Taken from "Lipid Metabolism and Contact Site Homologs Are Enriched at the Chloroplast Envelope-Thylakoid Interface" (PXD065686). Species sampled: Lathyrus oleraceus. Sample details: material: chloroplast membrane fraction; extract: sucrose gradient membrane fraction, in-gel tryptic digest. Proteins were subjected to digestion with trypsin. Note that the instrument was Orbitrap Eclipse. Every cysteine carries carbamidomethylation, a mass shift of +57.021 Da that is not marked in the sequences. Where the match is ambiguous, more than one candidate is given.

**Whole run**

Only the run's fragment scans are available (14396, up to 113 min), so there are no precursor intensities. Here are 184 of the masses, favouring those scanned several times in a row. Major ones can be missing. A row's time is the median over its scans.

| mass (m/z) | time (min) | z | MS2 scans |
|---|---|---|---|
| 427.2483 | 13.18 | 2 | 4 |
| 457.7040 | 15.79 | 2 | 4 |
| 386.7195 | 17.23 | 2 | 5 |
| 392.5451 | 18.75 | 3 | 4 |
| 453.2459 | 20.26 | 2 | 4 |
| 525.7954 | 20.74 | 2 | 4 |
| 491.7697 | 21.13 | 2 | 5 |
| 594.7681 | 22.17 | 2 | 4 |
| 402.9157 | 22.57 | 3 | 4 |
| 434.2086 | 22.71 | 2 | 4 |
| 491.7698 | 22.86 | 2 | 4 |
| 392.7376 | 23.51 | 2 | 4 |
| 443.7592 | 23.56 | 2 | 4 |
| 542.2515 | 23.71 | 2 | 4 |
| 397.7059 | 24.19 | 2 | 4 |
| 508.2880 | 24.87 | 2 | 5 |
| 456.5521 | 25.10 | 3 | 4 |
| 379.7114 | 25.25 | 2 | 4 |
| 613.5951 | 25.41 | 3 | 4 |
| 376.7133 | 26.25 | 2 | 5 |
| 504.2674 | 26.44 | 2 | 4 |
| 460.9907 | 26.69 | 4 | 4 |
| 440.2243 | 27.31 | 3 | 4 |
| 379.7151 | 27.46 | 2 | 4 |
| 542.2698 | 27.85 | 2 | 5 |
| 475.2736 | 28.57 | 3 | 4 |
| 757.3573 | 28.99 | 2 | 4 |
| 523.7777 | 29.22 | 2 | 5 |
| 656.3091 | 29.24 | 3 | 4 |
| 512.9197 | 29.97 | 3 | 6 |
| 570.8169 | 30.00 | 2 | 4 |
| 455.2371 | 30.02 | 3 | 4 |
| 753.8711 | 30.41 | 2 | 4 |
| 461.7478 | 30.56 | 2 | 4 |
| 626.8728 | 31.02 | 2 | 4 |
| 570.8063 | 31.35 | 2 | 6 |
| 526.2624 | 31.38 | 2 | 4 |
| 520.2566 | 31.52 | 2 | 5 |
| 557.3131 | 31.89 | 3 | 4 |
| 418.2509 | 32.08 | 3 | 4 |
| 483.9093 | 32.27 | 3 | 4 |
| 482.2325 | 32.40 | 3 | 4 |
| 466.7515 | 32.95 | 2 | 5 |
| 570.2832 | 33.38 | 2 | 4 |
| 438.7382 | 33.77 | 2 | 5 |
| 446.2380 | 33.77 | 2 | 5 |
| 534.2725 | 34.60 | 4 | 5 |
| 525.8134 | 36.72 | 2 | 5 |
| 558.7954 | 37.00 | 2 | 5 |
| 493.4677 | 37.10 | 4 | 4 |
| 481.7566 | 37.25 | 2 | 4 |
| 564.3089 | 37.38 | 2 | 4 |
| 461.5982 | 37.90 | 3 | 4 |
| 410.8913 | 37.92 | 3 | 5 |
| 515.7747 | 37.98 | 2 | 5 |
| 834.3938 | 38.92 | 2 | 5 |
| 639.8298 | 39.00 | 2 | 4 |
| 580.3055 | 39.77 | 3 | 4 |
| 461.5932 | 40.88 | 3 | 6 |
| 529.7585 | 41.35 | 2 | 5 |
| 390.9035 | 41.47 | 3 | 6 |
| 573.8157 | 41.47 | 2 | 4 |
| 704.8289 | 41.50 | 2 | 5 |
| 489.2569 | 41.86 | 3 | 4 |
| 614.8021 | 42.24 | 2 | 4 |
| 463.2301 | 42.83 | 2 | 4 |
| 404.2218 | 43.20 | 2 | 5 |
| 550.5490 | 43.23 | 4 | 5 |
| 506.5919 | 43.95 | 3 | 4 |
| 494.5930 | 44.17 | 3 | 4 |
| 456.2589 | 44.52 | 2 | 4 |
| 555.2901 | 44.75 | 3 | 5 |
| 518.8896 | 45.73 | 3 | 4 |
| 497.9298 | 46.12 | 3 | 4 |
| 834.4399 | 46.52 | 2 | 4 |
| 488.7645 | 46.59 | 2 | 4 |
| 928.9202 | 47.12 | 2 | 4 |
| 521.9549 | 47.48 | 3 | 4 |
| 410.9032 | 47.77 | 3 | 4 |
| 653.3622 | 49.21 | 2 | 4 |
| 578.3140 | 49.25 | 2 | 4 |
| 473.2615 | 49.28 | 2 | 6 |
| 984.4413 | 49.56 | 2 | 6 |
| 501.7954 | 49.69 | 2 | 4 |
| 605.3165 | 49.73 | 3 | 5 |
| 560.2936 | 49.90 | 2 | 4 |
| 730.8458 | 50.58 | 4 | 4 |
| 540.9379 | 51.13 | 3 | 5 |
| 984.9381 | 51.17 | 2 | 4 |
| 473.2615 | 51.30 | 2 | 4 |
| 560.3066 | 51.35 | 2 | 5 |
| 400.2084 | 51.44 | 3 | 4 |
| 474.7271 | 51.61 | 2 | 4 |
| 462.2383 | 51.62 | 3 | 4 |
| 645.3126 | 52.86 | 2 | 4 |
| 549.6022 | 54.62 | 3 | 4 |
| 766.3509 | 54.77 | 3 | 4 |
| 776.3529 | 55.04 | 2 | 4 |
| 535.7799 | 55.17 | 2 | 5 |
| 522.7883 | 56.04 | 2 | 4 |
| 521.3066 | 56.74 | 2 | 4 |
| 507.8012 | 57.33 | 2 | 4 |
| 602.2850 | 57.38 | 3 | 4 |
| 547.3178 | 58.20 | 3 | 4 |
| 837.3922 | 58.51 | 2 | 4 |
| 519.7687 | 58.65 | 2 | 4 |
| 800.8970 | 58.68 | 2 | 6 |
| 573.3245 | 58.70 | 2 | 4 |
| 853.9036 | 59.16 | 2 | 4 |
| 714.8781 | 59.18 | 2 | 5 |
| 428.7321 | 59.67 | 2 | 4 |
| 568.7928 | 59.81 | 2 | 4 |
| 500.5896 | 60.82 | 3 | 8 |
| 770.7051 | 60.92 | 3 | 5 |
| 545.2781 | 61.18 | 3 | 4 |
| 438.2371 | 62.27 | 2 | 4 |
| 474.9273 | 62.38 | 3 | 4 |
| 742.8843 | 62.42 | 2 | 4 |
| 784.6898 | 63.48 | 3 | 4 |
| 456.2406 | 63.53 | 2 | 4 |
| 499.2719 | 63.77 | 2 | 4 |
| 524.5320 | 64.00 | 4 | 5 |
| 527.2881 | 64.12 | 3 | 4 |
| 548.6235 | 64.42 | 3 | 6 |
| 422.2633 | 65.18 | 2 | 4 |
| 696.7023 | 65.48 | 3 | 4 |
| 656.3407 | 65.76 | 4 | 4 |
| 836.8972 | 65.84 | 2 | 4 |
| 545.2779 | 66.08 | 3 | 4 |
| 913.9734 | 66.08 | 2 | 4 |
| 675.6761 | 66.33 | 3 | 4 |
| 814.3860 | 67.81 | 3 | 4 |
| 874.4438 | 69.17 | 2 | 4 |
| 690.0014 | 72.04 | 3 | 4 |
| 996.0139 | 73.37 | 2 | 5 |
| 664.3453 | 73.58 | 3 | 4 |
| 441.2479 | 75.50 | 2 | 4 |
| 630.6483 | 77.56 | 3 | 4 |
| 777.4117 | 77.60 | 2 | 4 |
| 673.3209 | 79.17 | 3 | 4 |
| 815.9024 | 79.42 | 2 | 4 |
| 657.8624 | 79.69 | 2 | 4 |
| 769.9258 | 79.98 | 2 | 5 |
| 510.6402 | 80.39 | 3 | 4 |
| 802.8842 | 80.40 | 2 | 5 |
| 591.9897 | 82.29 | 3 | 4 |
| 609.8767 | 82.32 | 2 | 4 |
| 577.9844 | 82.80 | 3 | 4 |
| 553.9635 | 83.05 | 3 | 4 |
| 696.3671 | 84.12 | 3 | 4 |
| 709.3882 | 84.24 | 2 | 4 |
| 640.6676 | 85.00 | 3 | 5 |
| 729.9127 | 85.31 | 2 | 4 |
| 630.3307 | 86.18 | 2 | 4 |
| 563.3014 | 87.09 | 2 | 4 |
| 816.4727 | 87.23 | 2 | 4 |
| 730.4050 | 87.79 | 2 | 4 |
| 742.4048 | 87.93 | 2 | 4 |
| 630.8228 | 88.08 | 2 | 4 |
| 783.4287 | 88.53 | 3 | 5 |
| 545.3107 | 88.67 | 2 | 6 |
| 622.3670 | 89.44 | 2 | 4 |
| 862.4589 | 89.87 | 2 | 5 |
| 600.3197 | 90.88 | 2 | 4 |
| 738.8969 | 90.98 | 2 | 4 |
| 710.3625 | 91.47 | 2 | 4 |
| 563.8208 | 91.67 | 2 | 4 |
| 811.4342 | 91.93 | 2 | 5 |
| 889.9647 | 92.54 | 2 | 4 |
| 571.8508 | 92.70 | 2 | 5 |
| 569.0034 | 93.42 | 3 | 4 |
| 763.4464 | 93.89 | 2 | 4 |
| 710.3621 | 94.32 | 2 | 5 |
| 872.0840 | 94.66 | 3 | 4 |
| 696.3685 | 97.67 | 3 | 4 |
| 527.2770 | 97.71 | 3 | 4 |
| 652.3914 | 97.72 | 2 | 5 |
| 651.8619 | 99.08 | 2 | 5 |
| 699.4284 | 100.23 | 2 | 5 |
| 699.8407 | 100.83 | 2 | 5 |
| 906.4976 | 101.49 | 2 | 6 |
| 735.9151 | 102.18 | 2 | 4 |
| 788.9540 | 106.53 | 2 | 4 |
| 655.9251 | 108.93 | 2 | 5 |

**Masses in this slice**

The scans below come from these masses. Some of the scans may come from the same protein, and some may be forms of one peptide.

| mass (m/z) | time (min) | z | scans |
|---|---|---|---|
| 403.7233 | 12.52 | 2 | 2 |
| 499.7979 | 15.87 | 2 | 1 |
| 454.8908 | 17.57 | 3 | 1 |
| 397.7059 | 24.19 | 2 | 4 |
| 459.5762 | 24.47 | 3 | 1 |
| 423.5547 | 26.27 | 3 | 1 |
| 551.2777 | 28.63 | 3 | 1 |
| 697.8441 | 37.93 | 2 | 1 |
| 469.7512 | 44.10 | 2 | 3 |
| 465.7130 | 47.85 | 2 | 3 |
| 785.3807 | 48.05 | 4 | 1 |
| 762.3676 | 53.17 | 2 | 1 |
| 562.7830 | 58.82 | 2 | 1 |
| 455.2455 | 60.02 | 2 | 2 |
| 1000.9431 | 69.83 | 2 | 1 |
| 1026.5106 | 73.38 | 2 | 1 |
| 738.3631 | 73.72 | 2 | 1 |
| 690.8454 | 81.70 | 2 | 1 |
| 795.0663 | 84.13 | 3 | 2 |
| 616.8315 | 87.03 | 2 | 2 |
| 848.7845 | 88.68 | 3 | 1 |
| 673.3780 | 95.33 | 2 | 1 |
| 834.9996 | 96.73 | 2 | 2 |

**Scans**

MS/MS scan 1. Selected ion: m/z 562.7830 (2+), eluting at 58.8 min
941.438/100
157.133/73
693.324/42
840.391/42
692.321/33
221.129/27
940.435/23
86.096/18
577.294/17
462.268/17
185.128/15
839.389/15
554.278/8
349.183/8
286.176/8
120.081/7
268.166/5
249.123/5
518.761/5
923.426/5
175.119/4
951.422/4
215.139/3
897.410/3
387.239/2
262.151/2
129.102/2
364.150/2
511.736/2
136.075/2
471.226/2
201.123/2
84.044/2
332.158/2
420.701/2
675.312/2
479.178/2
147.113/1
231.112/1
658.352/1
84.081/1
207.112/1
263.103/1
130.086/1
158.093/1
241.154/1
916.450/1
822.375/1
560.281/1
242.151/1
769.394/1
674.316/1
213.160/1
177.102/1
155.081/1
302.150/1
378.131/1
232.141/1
Best match: AITFDDLSSR - very strong
Assignments:
* 86.096 = immonium L/I
* 120.081 = immonium F
* 157.133 = a2
* 158.093 = y1-NH3
* 175.119 = y1
* 185.128 = b2
* 201.123 = internal-LS
* 215.139 = internal-IT
* 221.129 = internal-TF-CO
* 231.112 = internal-TF-H2O
* 249.123 = internal-TF
* 262.151 = y2
* 263.103 = internal-FD
* 268.166 = b3-H2O
* 286.176 = b3
* 332.158 = y3-NH3
* 349.183 = y3
* 364.150 = internal-TFD
* 378.131 = internal-FDD
* 462.268 = y4
* 479.178 = internal-TFDD
* 577.294 = y5
* 674.316 = y6-H2O
* 692.321 = y6
* 839.389 = y7
* 940.435 = y8

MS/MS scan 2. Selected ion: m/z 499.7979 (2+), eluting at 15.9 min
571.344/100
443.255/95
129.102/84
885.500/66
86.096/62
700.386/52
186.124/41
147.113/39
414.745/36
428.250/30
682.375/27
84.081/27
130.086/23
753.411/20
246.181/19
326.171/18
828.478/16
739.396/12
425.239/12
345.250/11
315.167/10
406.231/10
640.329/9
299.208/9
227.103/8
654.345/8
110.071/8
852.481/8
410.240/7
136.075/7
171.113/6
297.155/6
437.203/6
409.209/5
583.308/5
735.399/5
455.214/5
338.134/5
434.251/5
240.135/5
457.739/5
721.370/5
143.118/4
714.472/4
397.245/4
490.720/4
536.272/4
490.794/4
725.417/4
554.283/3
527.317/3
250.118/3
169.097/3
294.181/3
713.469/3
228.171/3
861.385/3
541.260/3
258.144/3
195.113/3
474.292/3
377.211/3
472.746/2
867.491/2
Best match: IGKEPEVVK - very strong
Assignments:
* 84.081 = immonium K-NH3
* 86.096 = immonium L/I
* 129.102 = y1-H2O
* 130.086 = y1-NH3
* 143.118 = a2
* 147.113 = y1
* 171.113 = b2
* 186.124 = internal-GK
* 227.103 = internal-EP
* 228.171 = y2-H2O
* 240.135 = internal-KE-H2O
* 246.181 = y2
* 258.144 = internal-KE
* 297.155 = internal-GKE-H2O
* 299.208 = b3
* 315.167 = internal-GKE
* 326.171 = internal-PEV
* 345.250 = y3
* 377.211 = b7^2+
* 406.231 = y7-NH3^2+
* 410.240 = b4-H2O
* 414.745 = y7^2+
* 425.239 = internal-PEVV
* 428.250 = b4
* 434.251 = y8-H2O^2+
* 443.255 = y8^2+
* 455.214 = internal-EPEV
* 474.292 = y4
* 490.794 = parent-H2O^2+
* 571.344 = y5
* 654.345 = b6
* 682.375 = y6-H2O
* 700.386 = y6
* 725.417 = a7
* 735.399 = b7-H2O
* 753.411 = b7
* 828.478 = y7
* 852.481 = b8
* 867.491 = y8-H2O
* 885.500 = y8

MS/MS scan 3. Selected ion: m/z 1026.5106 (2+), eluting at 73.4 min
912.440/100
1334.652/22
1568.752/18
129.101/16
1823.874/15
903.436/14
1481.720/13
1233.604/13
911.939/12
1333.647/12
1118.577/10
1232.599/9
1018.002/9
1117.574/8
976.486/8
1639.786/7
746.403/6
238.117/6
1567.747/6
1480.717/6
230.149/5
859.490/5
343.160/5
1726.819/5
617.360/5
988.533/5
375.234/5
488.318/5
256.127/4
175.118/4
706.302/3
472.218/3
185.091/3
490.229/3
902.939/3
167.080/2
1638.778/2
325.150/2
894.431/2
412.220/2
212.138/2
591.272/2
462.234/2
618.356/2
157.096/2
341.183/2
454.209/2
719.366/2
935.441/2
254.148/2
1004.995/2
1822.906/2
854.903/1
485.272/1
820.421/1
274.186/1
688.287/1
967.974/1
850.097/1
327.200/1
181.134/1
Best match: TKPSASFTDEEIEELTVR - very strong
Assignments:
* 175.118 = y1
* 212.138 = b2-H2O
* 230.149 = b2
* 238.117 = internal-PSA-H2O
* 256.127 = internal-PSA
* 274.186 = y2
* 327.200 = b3
* 343.160 = internal-PSAS
* 375.234 = y3
* 485.272 = b5
* 488.318 = y4
* 490.229 = internal-PSASF
* 617.360 = y5
* 719.366 = b7
* 746.403 = y6
* 820.421 = b8
* 854.903 = y15-NH3^2+
* 859.490 = y7
* 902.939 = y16-H2O^2+
* 903.436 = y16-NH3^2+
* 911.939 = y16^2+
* 935.441 = b9
* 988.533 = y8
* 1018.002 = parent-NH3^2+
* 1117.574 = y9
* 1118.577 = y9 13C
* 1232.599 = y10
* 1233.604 = y10 13C
* 1333.647 = y11
* 1480.717 = y12
* 1567.747 = y13
* 1638.778 = y14

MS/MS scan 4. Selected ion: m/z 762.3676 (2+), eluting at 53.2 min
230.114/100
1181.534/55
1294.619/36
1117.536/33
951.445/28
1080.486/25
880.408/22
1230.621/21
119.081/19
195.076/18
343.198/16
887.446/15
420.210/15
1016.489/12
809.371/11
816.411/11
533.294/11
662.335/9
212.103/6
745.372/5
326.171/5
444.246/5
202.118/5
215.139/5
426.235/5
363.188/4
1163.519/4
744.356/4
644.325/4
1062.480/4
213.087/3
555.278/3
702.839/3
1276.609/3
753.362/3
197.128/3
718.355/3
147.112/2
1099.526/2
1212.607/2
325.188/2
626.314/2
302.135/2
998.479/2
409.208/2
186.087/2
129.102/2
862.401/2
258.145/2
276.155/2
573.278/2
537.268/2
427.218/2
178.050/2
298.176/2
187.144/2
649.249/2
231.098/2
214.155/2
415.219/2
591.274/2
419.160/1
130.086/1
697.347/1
Best match: TQITEAAM(ox)ELGSEK - very strong
Assignments:
* 129.102 = y1-H2O
* 130.086 = y1-NH3
* 147.112 = y1
* 187.144 = internal-IT-CO
* 197.128 = internal-IT-H2O
* 202.118 = a2
* 212.103 = b2-H2O
* 213.087 = b2-NH3
* 215.139 = internal-IT
* 230.114 = b2
* 231.098 = internal-TE
* 258.145 = y2-H2O
* 276.155 = y2
* 302.135 = internal-TEA
* 325.188 = b3-H2O
* 326.171 = b3-NH3
* 343.198 = b3
* 363.188 = y3
* 415.219 = internal-ITEA
* 419.160 = internal-EAAM(ox)
* 420.210 = y4
* 426.235 = b4-H2O
* 427.218 = b4-NH3
* 444.246 = b4
* 533.294 = y5
* 555.278 = b5-H2O
* 591.274 = y11^2+
* 626.314 = b6-H2O
* 644.325 = b6
* 662.335 = y6
* 697.347 = b7-H2O
* 702.839 = y13-H2O^2+
* 745.372 = y7-CH4SO
* 753.362 = parent-H2O^2+
* 809.371 = y7
* 816.411 = y8-CH4SO
* 862.401 = b8
* 880.408 = y8
* 887.446 = y9-CH4SO
* 951.445 = y9
* 1016.489 = y10-CH4SO
* 1062.480 = y10-H2O
* 1080.486 = y10
* 1117.536 = y11-CH4SO
* 1163.519 = y11-H2O
* 1181.534 = y11
* 1230.621 = y12-CH4SO
* 1276.609 = y12-H2O
* 1294.619 = y12

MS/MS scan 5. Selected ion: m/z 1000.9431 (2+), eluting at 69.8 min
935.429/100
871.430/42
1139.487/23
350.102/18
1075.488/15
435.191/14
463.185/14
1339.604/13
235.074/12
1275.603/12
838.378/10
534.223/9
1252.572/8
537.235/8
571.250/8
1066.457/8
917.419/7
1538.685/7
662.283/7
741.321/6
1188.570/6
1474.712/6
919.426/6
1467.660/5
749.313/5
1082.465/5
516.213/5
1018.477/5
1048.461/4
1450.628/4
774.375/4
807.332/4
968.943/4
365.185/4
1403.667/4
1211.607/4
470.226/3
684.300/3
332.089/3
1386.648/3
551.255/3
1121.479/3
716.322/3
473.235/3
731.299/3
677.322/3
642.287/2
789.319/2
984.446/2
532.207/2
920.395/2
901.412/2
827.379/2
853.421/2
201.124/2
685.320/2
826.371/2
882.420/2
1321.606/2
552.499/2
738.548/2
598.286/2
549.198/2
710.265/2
Best match: M(ox)SDIAQSLGM(diox)PPGFGDAMK - moderate; or M(ox)SDIAQSLGMPPGFGDAM(diox)K - very weak
Positional isomers that this scan does not fully resolve.
Assignments (first sequence):
* 235.074 = b2
* 332.089 = b3-H2O
* 350.102 = b3
* 435.191 = a4
* 463.185 = b4
* 470.226 = b5-CH4SO
* 516.213 = b5-H2O
* 534.223 = b5
* 571.250 = internal-PPGFGD
* 598.286 = b6-CH4SO
* 662.283 = b6
* 685.320 = b7-CH4SO
* 731.299 = b7-H2O
* 749.313 = b7
* 901.412 = b9-H2O
* 919.426 = b9
* 968.943 = parent-CH4SO^2+
* 1121.479 = y11-H2O
* 1139.487 = y11
* 1252.572 = y12
* 1339.604 = y13
* 1450.628 = y14-NH3
* 1467.660 = y14
* 1538.685 = y15

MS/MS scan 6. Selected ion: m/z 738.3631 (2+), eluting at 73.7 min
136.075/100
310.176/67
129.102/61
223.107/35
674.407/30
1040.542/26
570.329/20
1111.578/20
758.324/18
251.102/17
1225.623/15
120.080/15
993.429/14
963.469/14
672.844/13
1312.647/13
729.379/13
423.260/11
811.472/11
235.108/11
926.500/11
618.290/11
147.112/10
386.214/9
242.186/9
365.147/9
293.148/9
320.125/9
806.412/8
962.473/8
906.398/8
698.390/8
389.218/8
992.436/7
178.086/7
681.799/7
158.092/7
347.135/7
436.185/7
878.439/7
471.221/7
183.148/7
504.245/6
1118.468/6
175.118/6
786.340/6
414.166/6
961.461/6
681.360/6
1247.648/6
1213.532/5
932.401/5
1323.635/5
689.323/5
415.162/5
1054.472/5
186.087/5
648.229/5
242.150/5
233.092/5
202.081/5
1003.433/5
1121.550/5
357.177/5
Best match: YSNANDLQFIKY - very strong
Assignments:
* 120.080 = immonium F
* 136.075 = immonium Y
* 158.092 = internal-NA-CO
* 186.087 = internal-NA
* 202.081 = internal-SN
* 223.107 = a2
* 233.092 = b2-H2O
* 242.150 = internal-LQ
* 242.186 = internal-IK
* 251.102 = b2
* 293.148 = y2-NH3
* 310.176 = y2
* 347.135 = b3-H2O
* 357.177 = internal-DLQ
* 365.147 = b3
* 389.218 = internal-LQF
* 423.260 = y3
* 436.185 = b4
* 471.221 = internal-NDLQ
* 504.245 = internal-DLQF
* 570.329 = y4
* 648.229 = b6-NH3
* 681.360 = y5-NH3
* 698.390 = y5
* 811.472 = y6
* 906.398 = b8
* 926.500 = y7
* 1040.542 = y8
* 1111.578 = y9
* 1225.623 = y10
* 1312.647 = y11

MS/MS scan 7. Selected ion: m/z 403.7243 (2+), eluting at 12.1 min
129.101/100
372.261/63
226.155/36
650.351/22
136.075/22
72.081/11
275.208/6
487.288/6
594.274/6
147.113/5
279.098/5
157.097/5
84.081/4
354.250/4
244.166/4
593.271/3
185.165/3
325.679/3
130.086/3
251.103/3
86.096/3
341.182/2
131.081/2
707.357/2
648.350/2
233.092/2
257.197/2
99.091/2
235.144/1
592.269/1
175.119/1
Best match: GVYDPKK - very strong
Assignments:
* 72.081 = immonium V
* 84.081 = immonium K-NH3
* 129.101 = a2
* 130.086 = y1-NH3
* 136.075 = immonium Y
* 147.113 = y1
* 157.097 = b2
* 226.155 = internal-PK
* 235.144 = y4-H2O^2+
* 251.103 = internal-YD-CO
* 257.197 = y2-H2O
* 275.208 = y2
* 279.098 = internal-YD
* 325.679 = y5^2+
* 341.182 = internal-DPK
* 354.250 = y3-H2O
* 372.261 = y3
* 487.288 = y4
* 650.351 = y5

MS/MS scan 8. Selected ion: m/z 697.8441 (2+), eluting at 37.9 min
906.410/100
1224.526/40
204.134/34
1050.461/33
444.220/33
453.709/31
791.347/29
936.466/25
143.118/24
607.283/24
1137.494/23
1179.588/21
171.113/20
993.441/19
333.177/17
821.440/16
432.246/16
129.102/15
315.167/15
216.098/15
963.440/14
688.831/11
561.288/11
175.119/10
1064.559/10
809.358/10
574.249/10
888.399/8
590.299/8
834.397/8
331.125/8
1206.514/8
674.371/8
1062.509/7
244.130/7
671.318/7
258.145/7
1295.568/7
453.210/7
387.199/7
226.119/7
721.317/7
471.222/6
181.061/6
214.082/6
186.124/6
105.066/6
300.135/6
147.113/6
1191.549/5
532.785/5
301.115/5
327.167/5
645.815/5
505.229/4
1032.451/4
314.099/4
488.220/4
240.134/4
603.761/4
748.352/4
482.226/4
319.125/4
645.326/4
Best match: SQDKDFLEVEGK - very strong
Assignments:
* 129.102 = y1-H2O
* 147.113 = y1
* 186.124 = y2-H2O
* 204.134 = y2
* 216.098 = b2
* 314.099 = b3-NH3
* 315.167 = y3-H2O
* 331.125 = b3
* 333.177 = y3
* 432.246 = y4
* 482.226 = b8^2+
* 505.229 = internal-DFLE
* 532.785 = y9^2+
* 561.288 = y5
* 574.249 = b5
* 590.299 = y10^2+
* 645.326 = y11-H2O^2+
* 645.815 = y11-NH3^2+
* 674.371 = y6
* 721.317 = b6
* 821.440 = y7
* 834.397 = b7
* 936.466 = y8
* 963.440 = b8
* 1062.509 = b9
* 1064.559 = y9
* 1179.588 = y10
* 1191.549 = b10

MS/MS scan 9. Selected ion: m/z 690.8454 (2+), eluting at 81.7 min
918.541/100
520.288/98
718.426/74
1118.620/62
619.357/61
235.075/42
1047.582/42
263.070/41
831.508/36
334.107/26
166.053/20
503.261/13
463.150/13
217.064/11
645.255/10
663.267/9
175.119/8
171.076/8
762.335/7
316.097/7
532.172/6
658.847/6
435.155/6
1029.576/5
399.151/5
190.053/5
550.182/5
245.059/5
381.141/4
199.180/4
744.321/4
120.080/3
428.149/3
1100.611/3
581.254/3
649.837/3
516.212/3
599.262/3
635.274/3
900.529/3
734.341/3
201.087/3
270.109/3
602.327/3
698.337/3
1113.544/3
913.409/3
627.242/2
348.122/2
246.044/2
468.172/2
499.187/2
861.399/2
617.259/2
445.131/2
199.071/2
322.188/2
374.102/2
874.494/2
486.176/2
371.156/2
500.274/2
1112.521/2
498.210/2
Best match: N(deam)M(ox)AESLVVPTFR - very strong
Assignments:
* 120.080 = immonium F
* 175.119 = y1
* 199.071 = b2-CH4SO
* 201.087 = internal-AE
* 235.075 = a2
* 245.059 = b2-H2O
* 246.044 = b2-NH3
* 263.070 = b2
* 270.109 = b3-CH4SO
* 316.097 = b3-H2O
* 322.188 = y2
* 334.107 = b3
* 348.122 = internal-M(ox)AE
* 399.151 = b4-CH4SO
* 435.155 = a4
* 463.150 = b4
* 503.261 = y4-NH3
* 520.288 = y4
* 532.172 = b5-H2O
* 550.182 = b5
* 602.327 = y5-NH3
* 619.357 = y5
* 635.274 = a6
* 645.255 = b6-H2O
* 658.847 = parent-CH4SO^2+
* 663.267 = b6
* 698.337 = b7-CH4SO
* 718.426 = y6
* 734.341 = a7
* 744.321 = b7-H2O
* 762.335 = b7
* 831.508 = y7
* 861.399 = b8
* 900.529 = y8-H2O
* 918.541 = y8
* 1029.576 = y9-H2O
* 1047.582 = y9
* 1100.611 = y10-H2O
* 1118.620 = y10

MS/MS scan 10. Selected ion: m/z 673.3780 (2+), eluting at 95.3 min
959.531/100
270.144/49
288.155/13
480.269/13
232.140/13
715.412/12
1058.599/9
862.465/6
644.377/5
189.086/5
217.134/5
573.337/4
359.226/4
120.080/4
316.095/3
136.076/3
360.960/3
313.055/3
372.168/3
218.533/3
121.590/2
Best match: TSVVPFAAILDGR - very strong
Assignments:
* 120.080 = immonium F
* 189.086 = b2
* 232.140 = y2
* 270.144 = b3-H2O
* 288.155 = b3
* 480.269 = y9^2+
* 573.337 = y5
* 644.377 = y6
* 715.412 = y7
* 959.531 = y9
* 1058.599 = y10

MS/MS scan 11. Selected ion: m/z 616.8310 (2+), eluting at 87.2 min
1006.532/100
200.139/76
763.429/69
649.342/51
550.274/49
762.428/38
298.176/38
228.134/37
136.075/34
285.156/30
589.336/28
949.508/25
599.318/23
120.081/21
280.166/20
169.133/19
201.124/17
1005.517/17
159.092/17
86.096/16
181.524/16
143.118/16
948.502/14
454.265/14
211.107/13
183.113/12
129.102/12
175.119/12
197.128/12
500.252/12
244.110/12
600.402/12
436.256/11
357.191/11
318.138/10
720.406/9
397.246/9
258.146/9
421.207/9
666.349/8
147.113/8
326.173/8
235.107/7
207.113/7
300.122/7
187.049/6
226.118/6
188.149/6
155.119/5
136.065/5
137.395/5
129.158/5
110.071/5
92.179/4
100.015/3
Best match: NLGWLVGGFNR - very strong
Assignments:
* 86.096 = immonium L/I
* 120.081 = immonium F
* 159.092 = immonium W
* 175.119 = y1
* 200.139 = a2
* 211.107 = b2-NH3
* 228.134 = b2
* 285.156 = b3
* 357.191 = internal-LGW
* 550.274 = y5
* 649.342 = y6
* 762.428 = y7
* 948.502 = y8
* 1005.517 = y9

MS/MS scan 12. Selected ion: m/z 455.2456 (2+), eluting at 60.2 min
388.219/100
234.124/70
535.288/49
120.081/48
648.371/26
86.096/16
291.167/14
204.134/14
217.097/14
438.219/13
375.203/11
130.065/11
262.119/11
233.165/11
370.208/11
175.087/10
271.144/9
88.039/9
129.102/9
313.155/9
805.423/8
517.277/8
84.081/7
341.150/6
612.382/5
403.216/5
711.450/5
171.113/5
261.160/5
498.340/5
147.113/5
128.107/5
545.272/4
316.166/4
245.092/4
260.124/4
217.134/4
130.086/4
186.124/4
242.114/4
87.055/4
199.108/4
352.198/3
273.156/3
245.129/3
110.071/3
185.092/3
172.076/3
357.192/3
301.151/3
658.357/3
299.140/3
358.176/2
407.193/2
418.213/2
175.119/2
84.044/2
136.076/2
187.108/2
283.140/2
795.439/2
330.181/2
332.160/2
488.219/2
Best match: NFLFPSGK - very strong
Assignments:
* 84.081 = immonium K-NH3
* 86.096 = immonium L/I
* 87.055 = a1
* 120.081 = immonium F
* 129.102 = y1-H2O
* 130.086 = y1-NH3
* 147.113 = y1
* 185.092 = internal-PS
* 186.124 = y2-H2O
* 187.108 = y2-NH3
* 204.134 = y2
* 217.134 = internal-FP-CO
* 233.165 = internal-FL-CO
* 234.124 = a2
* 242.114 = internal-PSG
* 245.092 = b2-NH3
* 245.129 = internal-FP
* 261.160 = internal-FL
* 262.119 = b2
* 273.156 = y3-H2O
* 291.167 = y3
* 332.160 = internal-FPS
* 357.192 = b3-H2O
* 358.176 = b3-NH3
* 370.208 = y4-H2O
* 375.203 = b3
* 388.219 = y4
* 517.277 = y5-H2O
* 535.288 = y5
* 648.371 = y6
* 795.439 = y7

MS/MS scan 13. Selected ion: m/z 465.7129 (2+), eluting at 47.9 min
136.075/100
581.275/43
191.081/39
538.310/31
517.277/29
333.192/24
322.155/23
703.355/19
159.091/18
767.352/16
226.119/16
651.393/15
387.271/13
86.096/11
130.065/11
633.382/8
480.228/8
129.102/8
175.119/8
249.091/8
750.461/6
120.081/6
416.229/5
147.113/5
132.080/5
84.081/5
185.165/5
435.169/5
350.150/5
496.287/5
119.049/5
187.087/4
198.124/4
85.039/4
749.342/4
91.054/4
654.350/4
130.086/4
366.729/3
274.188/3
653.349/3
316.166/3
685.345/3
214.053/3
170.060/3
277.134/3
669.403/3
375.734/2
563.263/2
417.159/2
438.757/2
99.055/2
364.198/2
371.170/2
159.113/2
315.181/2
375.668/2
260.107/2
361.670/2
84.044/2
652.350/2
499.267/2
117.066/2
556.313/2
Best match: unknown

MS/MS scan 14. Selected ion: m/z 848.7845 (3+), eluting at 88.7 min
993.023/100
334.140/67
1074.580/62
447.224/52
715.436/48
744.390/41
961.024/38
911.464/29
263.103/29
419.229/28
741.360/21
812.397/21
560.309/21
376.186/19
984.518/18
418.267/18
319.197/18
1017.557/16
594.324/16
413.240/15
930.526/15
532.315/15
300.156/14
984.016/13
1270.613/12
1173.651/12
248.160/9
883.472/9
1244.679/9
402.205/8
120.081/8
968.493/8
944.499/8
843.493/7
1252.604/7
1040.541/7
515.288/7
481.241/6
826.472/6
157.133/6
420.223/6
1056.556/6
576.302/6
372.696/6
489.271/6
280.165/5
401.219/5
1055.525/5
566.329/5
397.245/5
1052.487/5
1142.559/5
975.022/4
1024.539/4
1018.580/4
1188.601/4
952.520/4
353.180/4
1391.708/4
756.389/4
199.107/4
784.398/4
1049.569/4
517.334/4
Best match: FDAILPPGTGAIM(ox)AVGSSQPTVVATK - very strong
Assignments:
* 120.081 = immonium F
* 199.107 = internal-PT
* 248.160 = y2
* 263.103 = b2
* 300.156 = internal-DAI
* 319.197 = y3
* 334.140 = b3
* 353.180 = internal-PPGT
* 397.245 = internal-PTVV
* 413.240 = internal-DAIL
* 418.267 = y4
* 419.229 = a4
* 447.224 = b4
* 481.241 = internal-PPGTGA
* 517.334 = y5
* 532.315 = a5
* 560.309 = b5
* 715.436 = y7
* 744.390 = y15-NH3^2+
* 826.472 = y8-NH3
* 843.493 = y8
* 930.526 = y9
* 944.499 = y20^2+
* 961.024 = y21-CH4SO^2+
* 984.016 = y21-H2O^2+
* 984.518 = y21-NH3^2+
* 993.023 = y21^2+
* 1017.557 = y10
* 1040.541 = b11
* 1049.569 = y22^2+
* 1074.580 = y11
* 1173.651 = y12
* 1244.679 = y13

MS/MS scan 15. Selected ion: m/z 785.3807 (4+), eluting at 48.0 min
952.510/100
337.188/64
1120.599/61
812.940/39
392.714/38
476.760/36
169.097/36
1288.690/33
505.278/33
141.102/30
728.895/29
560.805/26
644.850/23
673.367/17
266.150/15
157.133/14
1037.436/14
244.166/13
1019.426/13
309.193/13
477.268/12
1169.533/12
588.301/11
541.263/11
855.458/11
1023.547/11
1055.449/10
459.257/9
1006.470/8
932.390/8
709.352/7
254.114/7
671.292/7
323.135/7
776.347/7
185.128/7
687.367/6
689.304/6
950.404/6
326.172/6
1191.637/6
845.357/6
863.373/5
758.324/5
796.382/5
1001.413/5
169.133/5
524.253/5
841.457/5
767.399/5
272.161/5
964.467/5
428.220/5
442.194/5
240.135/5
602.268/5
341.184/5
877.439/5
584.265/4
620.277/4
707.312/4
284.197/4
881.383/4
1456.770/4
Best match: ALSSSSSSSSSSPSSSTPAPAPAPAPAPVESQPK - very strong
Assignments:
* 141.102 = internal-PA-CO
* 157.133 = a2
* 169.097 = internal-PA
* 185.128 = b2
* 240.135 = internal-APA
* 244.166 = y2
* 266.150 = internal-PAP
* 272.161 = b3
* 326.172 = internal-PVE
* 337.188 = internal-PAPA
* 341.184 = b4-H2O
* 392.714 = y7^2+
* 442.194 = internal-ESQP
* 459.257 = y4
* 476.760 = y9^2+
* 505.278 = internal-PAPAPA
* 541.263 = internal-PVESQ
* 560.805 = y11^2+
* 588.301 = y5
* 644.850 = y13^2+
* 687.367 = y6
* 689.304 = b8-H2O
* 728.895 = y15^2+
* 767.399 = y7-NH3
* 776.347 = b9-H2O
* 812.940 = y17^2+
* 855.458 = y8
* 863.373 = b10-H2O
* 881.383 = b10
* 950.404 = b11-H2O
* 952.510 = y9
* 1023.547 = y10
* 1037.436 = b12-H2O
* 1055.449 = b12
* 1120.599 = y11
* 1191.637 = y12
* 1288.690 = y13
* 1456.770 = y15

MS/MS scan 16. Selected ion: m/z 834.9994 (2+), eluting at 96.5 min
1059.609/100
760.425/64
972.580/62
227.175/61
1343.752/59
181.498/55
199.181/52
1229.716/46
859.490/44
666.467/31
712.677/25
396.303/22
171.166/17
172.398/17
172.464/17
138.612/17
Best match: LLVNGLSLVSDQGLIK - strong
Assignments:
* 199.181 = a2
* 227.175 = b2
* 760.425 = y7
* 859.490 = y8
* 972.580 = y9
* 1059.609 = y10
* 1229.716 = y12
* 1343.752 = y13

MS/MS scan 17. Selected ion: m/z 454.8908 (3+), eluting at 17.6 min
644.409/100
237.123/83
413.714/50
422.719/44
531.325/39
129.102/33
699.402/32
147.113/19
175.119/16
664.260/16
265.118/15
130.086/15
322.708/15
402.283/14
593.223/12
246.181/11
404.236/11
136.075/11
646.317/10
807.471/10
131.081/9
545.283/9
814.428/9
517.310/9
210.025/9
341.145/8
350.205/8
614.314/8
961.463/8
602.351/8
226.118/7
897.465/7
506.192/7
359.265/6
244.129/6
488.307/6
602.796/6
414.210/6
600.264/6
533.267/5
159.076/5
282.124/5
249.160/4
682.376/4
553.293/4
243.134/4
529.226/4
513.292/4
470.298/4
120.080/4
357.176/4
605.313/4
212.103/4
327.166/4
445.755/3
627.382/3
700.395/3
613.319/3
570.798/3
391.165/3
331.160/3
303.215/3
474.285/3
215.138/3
Best match: ASDKM(ox)DPNELVK - very strong
Assignments:
* 129.102 = y1-H2O
* 130.086 = y1-NH3
* 131.081 = a2
* 147.113 = y1
* 159.076 = b2
* 246.181 = y2
* 331.160 = internal-SDK
* 341.145 = internal-PNE
* 350.205 = y6^2+
* 357.176 = internal-NEL
* 359.265 = y3
* 391.165 = internal-DKM(ox)
* 470.298 = y4-H2O
* 488.307 = y4
* 506.192 = internal-DKM(ox)D
* 545.283 = y9^2+
* 553.293 = internal-PNELV
* 570.798 = y10-CH4SO^2+
* 600.264 = b11-NH3^2+
* 602.351 = y5
* 602.796 = y10^2+
* 614.314 = y11-CH4SO^2+
* 646.317 = y11^2+
* 664.260 = b6
* 682.376 = y6-NH3
* 699.402 = y6
* 814.428 = y7
* 897.465 = y8-CH4SO
* 961.463 = y8

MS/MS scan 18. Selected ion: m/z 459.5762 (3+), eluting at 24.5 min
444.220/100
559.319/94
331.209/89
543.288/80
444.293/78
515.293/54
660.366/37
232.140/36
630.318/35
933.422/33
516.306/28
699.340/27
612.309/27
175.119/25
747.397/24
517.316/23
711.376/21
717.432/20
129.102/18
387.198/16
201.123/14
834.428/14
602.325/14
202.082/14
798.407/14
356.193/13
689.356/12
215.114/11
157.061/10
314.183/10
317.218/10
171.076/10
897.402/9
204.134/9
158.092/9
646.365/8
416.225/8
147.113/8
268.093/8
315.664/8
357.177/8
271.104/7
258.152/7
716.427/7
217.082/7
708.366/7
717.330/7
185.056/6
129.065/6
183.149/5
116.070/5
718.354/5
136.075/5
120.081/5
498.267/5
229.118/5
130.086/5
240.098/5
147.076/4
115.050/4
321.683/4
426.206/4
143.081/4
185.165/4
Best match: RTEGVSSTDIVGR - very strong
Assignments:
* 158.092 = y1-NH3
* 175.119 = y1
* 201.123 = internal-DI-CO
* 215.114 = y2-NH3
* 217.082 = internal-TD
* 229.118 = internal-DI
* 232.140 = y2
* 258.152 = b2
* 314.183 = y3-NH3
* 315.664 = b6^2+
* 321.683 = y6-H2O^2+
* 331.209 = y3
* 387.198 = b3
* 416.225 = a4
* 426.206 = b4-H2O
* 444.220 = b4
* 444.293 = y4
* 515.293 = a5
* 543.288 = b5
* 559.319 = y5
* 602.325 = a6
* 612.309 = b6-H2O
* 630.318 = b6
* 660.366 = y6
* 699.340 = b7-H2O
* 747.397 = y7
* 834.428 = y8
* 933.422 = b9

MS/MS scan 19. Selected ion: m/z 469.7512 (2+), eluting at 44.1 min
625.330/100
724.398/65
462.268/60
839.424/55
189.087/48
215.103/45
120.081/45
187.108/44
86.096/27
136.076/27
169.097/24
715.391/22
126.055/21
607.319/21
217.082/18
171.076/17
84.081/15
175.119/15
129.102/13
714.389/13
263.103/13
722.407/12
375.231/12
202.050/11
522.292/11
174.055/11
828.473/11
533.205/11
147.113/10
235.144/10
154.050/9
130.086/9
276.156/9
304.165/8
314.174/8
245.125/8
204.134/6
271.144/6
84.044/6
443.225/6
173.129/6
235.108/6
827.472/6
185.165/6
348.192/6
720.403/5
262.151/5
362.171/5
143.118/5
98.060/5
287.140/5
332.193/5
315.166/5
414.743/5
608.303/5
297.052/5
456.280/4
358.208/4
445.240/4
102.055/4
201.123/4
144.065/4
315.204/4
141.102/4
Best match: VDVYSLSR - very strong
Assignments:
* 86.096 = immonium L/I
* 136.076 = immonium Y
* 173.129 = internal-SL-CO
* 175.119 = y1
* 187.108 = a2
* 201.123 = internal-SL
* 215.103 = b2
* 245.125 = y2-NH3
* 262.151 = y2
* 304.165 = y5-H2O^2+
* 314.174 = b3
* 358.208 = y3-NH3
* 375.231 = y3
* 445.240 = y4-NH3
* 462.268 = y4
* 607.319 = y5-H2O
* 608.303 = y5-NH3
* 625.330 = y5
* 724.398 = y6
* 839.424 = y7

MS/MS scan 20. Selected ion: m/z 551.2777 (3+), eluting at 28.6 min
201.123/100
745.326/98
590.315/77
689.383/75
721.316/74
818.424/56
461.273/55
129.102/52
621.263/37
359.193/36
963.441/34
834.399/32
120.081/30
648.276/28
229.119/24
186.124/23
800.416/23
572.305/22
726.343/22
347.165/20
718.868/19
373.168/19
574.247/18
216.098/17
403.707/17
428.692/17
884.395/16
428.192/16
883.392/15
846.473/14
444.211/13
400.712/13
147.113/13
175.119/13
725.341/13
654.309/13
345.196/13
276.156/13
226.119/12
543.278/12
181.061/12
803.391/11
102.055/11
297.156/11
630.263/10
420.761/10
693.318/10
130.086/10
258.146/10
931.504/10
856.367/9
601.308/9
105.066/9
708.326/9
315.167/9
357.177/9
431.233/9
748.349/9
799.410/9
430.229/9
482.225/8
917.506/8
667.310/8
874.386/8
Relative to scan 8, the neutral mass is about 257.14 Da heavier. Shared peaks include scan 8's b2, b5, b6, b7, b8, b8^2+ and y1. Moved by the same mass: that scan's y2 to 461.273 (y4 here), y3 to 590.315 (y5 here), y4 to 689.383 (y6 here), y5 to 818.424 (y7 here), y6 to 931.504 (y8 here).
Best match: SQDKDFLEVEGKEK - very strong
Assignments:
* 102.055 = immonium E
* 120.081 = immonium F
* 129.102 = y1-H2O
* 130.086 = y1-NH3
* 147.113 = y1
* 186.124 = internal-GK
* 201.123 = internal-EV-CO
* 216.098 = b2
* 229.119 = internal-EV
* 258.146 = y2-H2O
* 276.156 = y2
* 297.156 = internal-EGK-H2O
* 315.167 = internal-EGK
* 345.196 = y6^2+
* 400.712 = y7-H2O^2+
* 444.211 = internal-EGKE
* 461.273 = y4
* 482.225 = b8^2+
* 572.305 = y5-H2O
* 574.247 = b5
* 590.315 = y5
* 689.383 = y6
* 693.318 = a6
* 718.868 = y12^2+
* 721.316 = b6
* 800.416 = y7-H2O
* 818.424 = y7
* 834.399 = b7
* 931.504 = y8
* 963.441 = b8

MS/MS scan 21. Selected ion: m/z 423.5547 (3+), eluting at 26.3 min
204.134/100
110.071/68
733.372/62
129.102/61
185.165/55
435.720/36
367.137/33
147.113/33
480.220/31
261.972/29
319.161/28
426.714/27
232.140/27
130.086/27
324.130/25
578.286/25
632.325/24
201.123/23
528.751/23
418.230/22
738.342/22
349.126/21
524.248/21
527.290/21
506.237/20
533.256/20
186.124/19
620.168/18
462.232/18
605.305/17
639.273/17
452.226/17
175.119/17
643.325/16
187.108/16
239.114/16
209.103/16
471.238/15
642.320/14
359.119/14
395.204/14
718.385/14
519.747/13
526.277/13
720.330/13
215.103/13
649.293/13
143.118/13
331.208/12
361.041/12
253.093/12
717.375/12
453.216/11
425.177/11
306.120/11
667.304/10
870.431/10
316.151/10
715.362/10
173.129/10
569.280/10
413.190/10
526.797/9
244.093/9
Best match: IVDAHTVDVDGK - very strong
Assignments:
* 110.071 = immonium H
* 129.102 = y1-H2O
* 130.086 = y1-NH3
* 147.113 = y1
* 173.129 = internal-TV-CO
* 185.165 = a2
* 186.124 = y2-H2O
* 187.108 = y2-NH3
* 201.123 = internal-TV
* 204.134 = y2
* 209.103 = internal-AH
* 215.103 = internal-VD
* 239.114 = internal-HT
* 316.151 = internal-TVD
* 319.161 = y3
* 324.130 = internal-DAH
* 418.230 = y4
* 425.177 = internal-DAHT
* 426.714 = y8-H2O^2+
* 435.720 = y8^2+
* 462.232 = y9-H2O^2+
* 471.238 = y9^2+
* 519.747 = y10-H2O^2+
* 528.751 = y10^2+
* 533.256 = y5
* 569.280 = y11-H2O^2+
* 578.286 = y11^2+
* 632.325 = y6
* 715.362 = y7-H2O
* 718.385 = b7-H2O
* 733.372 = y7
* 870.431 = y8

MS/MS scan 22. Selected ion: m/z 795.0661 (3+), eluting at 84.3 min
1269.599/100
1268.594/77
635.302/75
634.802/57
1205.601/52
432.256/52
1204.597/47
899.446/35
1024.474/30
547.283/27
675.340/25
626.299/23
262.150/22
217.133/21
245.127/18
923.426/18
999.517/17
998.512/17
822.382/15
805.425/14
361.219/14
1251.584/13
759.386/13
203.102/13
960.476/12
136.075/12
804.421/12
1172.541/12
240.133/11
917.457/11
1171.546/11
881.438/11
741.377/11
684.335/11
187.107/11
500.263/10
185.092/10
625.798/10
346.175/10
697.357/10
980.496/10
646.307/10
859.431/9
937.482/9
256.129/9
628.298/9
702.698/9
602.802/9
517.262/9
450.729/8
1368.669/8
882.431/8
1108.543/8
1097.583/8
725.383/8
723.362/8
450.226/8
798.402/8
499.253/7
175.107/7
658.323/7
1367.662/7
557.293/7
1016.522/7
Best match: TTASGVELGTVVPFTTM(ox)QN(deam)AVSR - very strong
Assignments:
* 175.107 = a2
* 185.092 = b2-H2O
* 187.107 = internal-VS
* 203.102 = b2
* 245.127 = y2-NH3
* 256.129 = b3-H2O
* 262.150 = y2
* 346.175 = internal-PFT
* 361.219 = y3
* 432.256 = y4
* 499.253 = b6-H2O
* 517.262 = b6
* 547.283 = y5
* 602.802 = y11-CH4SO^2+
* 625.798 = y11-H2O^2+
* 628.298 = b7-H2O
* 634.802 = y11^2+
* 635.302 = y11^2+ 13C
* 646.307 = b7
* 675.340 = y6
* 684.335 = y12^2+
* 741.377 = b8-H2O
* 759.386 = b8
* 798.402 = b9-H2O
* 822.382 = y7
* 859.431 = y8-CH4SO
* 899.446 = b10-H2O
* 917.457 = b10
* 923.426 = y8
* 960.476 = y9-CH4SO
* 998.512 = b11-H2O
* 999.517 = b11-H2O 13C
* 1016.522 = b11
* 1024.474 = y9
* 1097.583 = b12-H2O
* 1171.546 = y10
* 1172.541 = y10 13C
* 1204.597 = y11-CH4SO
* 1205.601 = y11-CH4SO 13C
* 1268.594 = y11
* 1269.599 = y11 13C
* 1367.662 = y12
* 1368.669 = y12 13C

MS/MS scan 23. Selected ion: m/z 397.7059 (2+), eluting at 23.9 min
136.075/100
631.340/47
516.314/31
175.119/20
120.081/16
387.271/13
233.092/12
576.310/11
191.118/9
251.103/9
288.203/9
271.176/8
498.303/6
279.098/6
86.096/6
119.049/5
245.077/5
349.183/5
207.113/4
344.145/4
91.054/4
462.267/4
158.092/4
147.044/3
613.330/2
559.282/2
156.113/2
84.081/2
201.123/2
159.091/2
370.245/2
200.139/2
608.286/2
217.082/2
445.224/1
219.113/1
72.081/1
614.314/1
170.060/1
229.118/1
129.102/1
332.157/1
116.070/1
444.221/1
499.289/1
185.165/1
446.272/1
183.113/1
Best match: unidentified

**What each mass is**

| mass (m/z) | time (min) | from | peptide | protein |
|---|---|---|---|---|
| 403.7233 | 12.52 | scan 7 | GVYDPKK | nemdh |
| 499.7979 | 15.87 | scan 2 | IGKEPEVVK | Lipocalin/cytosolic fatty-acid binding domain-containing protein (A0A9D4X6Z1) |
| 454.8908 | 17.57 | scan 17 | ASDKM(ox)DPNELVK | Phospho-2-dehydro-3-deoxyheptonate aldolase (A0A9D5BRX0) |
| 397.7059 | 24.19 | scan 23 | unknown | - |
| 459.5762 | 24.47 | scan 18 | RTEGVSSTDIVGR | Ethanolamine-phosphate cytidylyltransferase (A0A9D4XZ43) |
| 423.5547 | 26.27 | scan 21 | IVDAHTVDVDGK | GR |
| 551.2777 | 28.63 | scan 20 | SQDKDFLEVEGKEK | Rhodanese-like domain-containing protein 10 (A0A9D4VZX6) |
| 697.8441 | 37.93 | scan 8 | SQDKDFLEVEGK | Rhodanese-like domain-containing protein 10 (A0A9D4VZX6) |
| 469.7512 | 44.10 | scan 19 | VDVYSLSR | Dihydrolipoamide acetyltransferase component of pyruvate dehydrogenase complex (A0A9D5A927) |
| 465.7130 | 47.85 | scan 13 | unknown | - |
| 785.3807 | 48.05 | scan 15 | ALSSSSSSSSSSPSSSTPAPAPAPAPAPVESQPK | Dihydrolipoamide acetyltransferase component of pyruvate dehydrogenase complex (A0A9D5A927) |
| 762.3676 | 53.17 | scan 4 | TQITEAAM(ox)ELGSEK | Nucleoid-associated protein (A0A9D4X9R7) |
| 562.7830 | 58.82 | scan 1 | AITFDDLSSR | Phospho-2-dehydro-3-deoxyheptonate aldolase (A0A9D5BRX0) |
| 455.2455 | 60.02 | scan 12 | NFLFPSGK | RPL9 |
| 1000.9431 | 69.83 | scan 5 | M(ox)SDIAQSLGM(diox)PPGFGDAMK (site uncertain) | Nucleoid-associated protein (A0A9D4X9R7) |
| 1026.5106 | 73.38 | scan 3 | TKPSASFTDEEIEELTVR | nemdh |
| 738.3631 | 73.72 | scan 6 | YSNANDLQFIKY | Photosystem II reaction center Psb28 protein (A0A9D5A4L6) |
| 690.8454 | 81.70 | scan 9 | N(deam)M(ox)AESLVVPTFR | Dihydrolipoamide acetyltransferase component of pyruvate dehydrogenase complex (A0A9D5A927) |
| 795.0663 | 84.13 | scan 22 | TTASGVELGTVVPFTTM(ox)QN(deam)AVSR | Dihydrolipoamide acetyltransferase component of pyruvate dehydrogenase complex (A0A9D5A927) |
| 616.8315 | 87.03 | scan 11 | NLGWLVGGFNR | Rhodanese-like domain-containing protein 10 (A0A9D4VZX6) |
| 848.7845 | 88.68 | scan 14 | FDAILPPGTGAIM(ox)AVGSSQPTVVATK | Dihydrolipoamide acetyltransferase component of pyruvate dehydrogenase complex (A0A9D5A927) |
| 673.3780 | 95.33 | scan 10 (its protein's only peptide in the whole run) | TSVVPFAAILDGR | NnrU domain-containing protein (A0A9D4VJZ3) (rests on one peptide) |
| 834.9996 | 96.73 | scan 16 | LLVNGLSLVSDQGLIK | phytol kinase (A0A9D4WB25) |

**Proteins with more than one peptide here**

- Scans 1 and 17: 2 peptides of Phospho-2-dehydro-3-deoxyheptonate aldolase (KIW84_015708, A0A9D5BRX0). These scans cover residues 337-348 and 456-465 of its 507 residues.
- Scans 3 and 7: 2 peptides of malate dehydrogenase (nemdh, O81609). These scans cover residues 214-220 and 267-284 of its 398 residues.
- Scans 4 and 5: 2 peptides of Nucleoid-associated protein (KIW84_040272, A0A9D4X9R7). These scans cover residues 131-144 and 168-186 of its 186 residues.
- Scans 8, 11 and 20: 3 peptides of Rhodanese-like domain-containing protein 10 (KIW84_076704, A0A9D4VZX6). These scans cover residues 170-194 of its 219 residues.
- Scans 9, 14, 15, 19 and 22: 5 peptides of Dihydrolipoamide acetyltransferase component of pyruvate dehydrogenase complex (KIW84_065047, A0A9D5A927). These scans cover residues 127-160, 237-271, 352-359 and 396-421 of its 466 residues.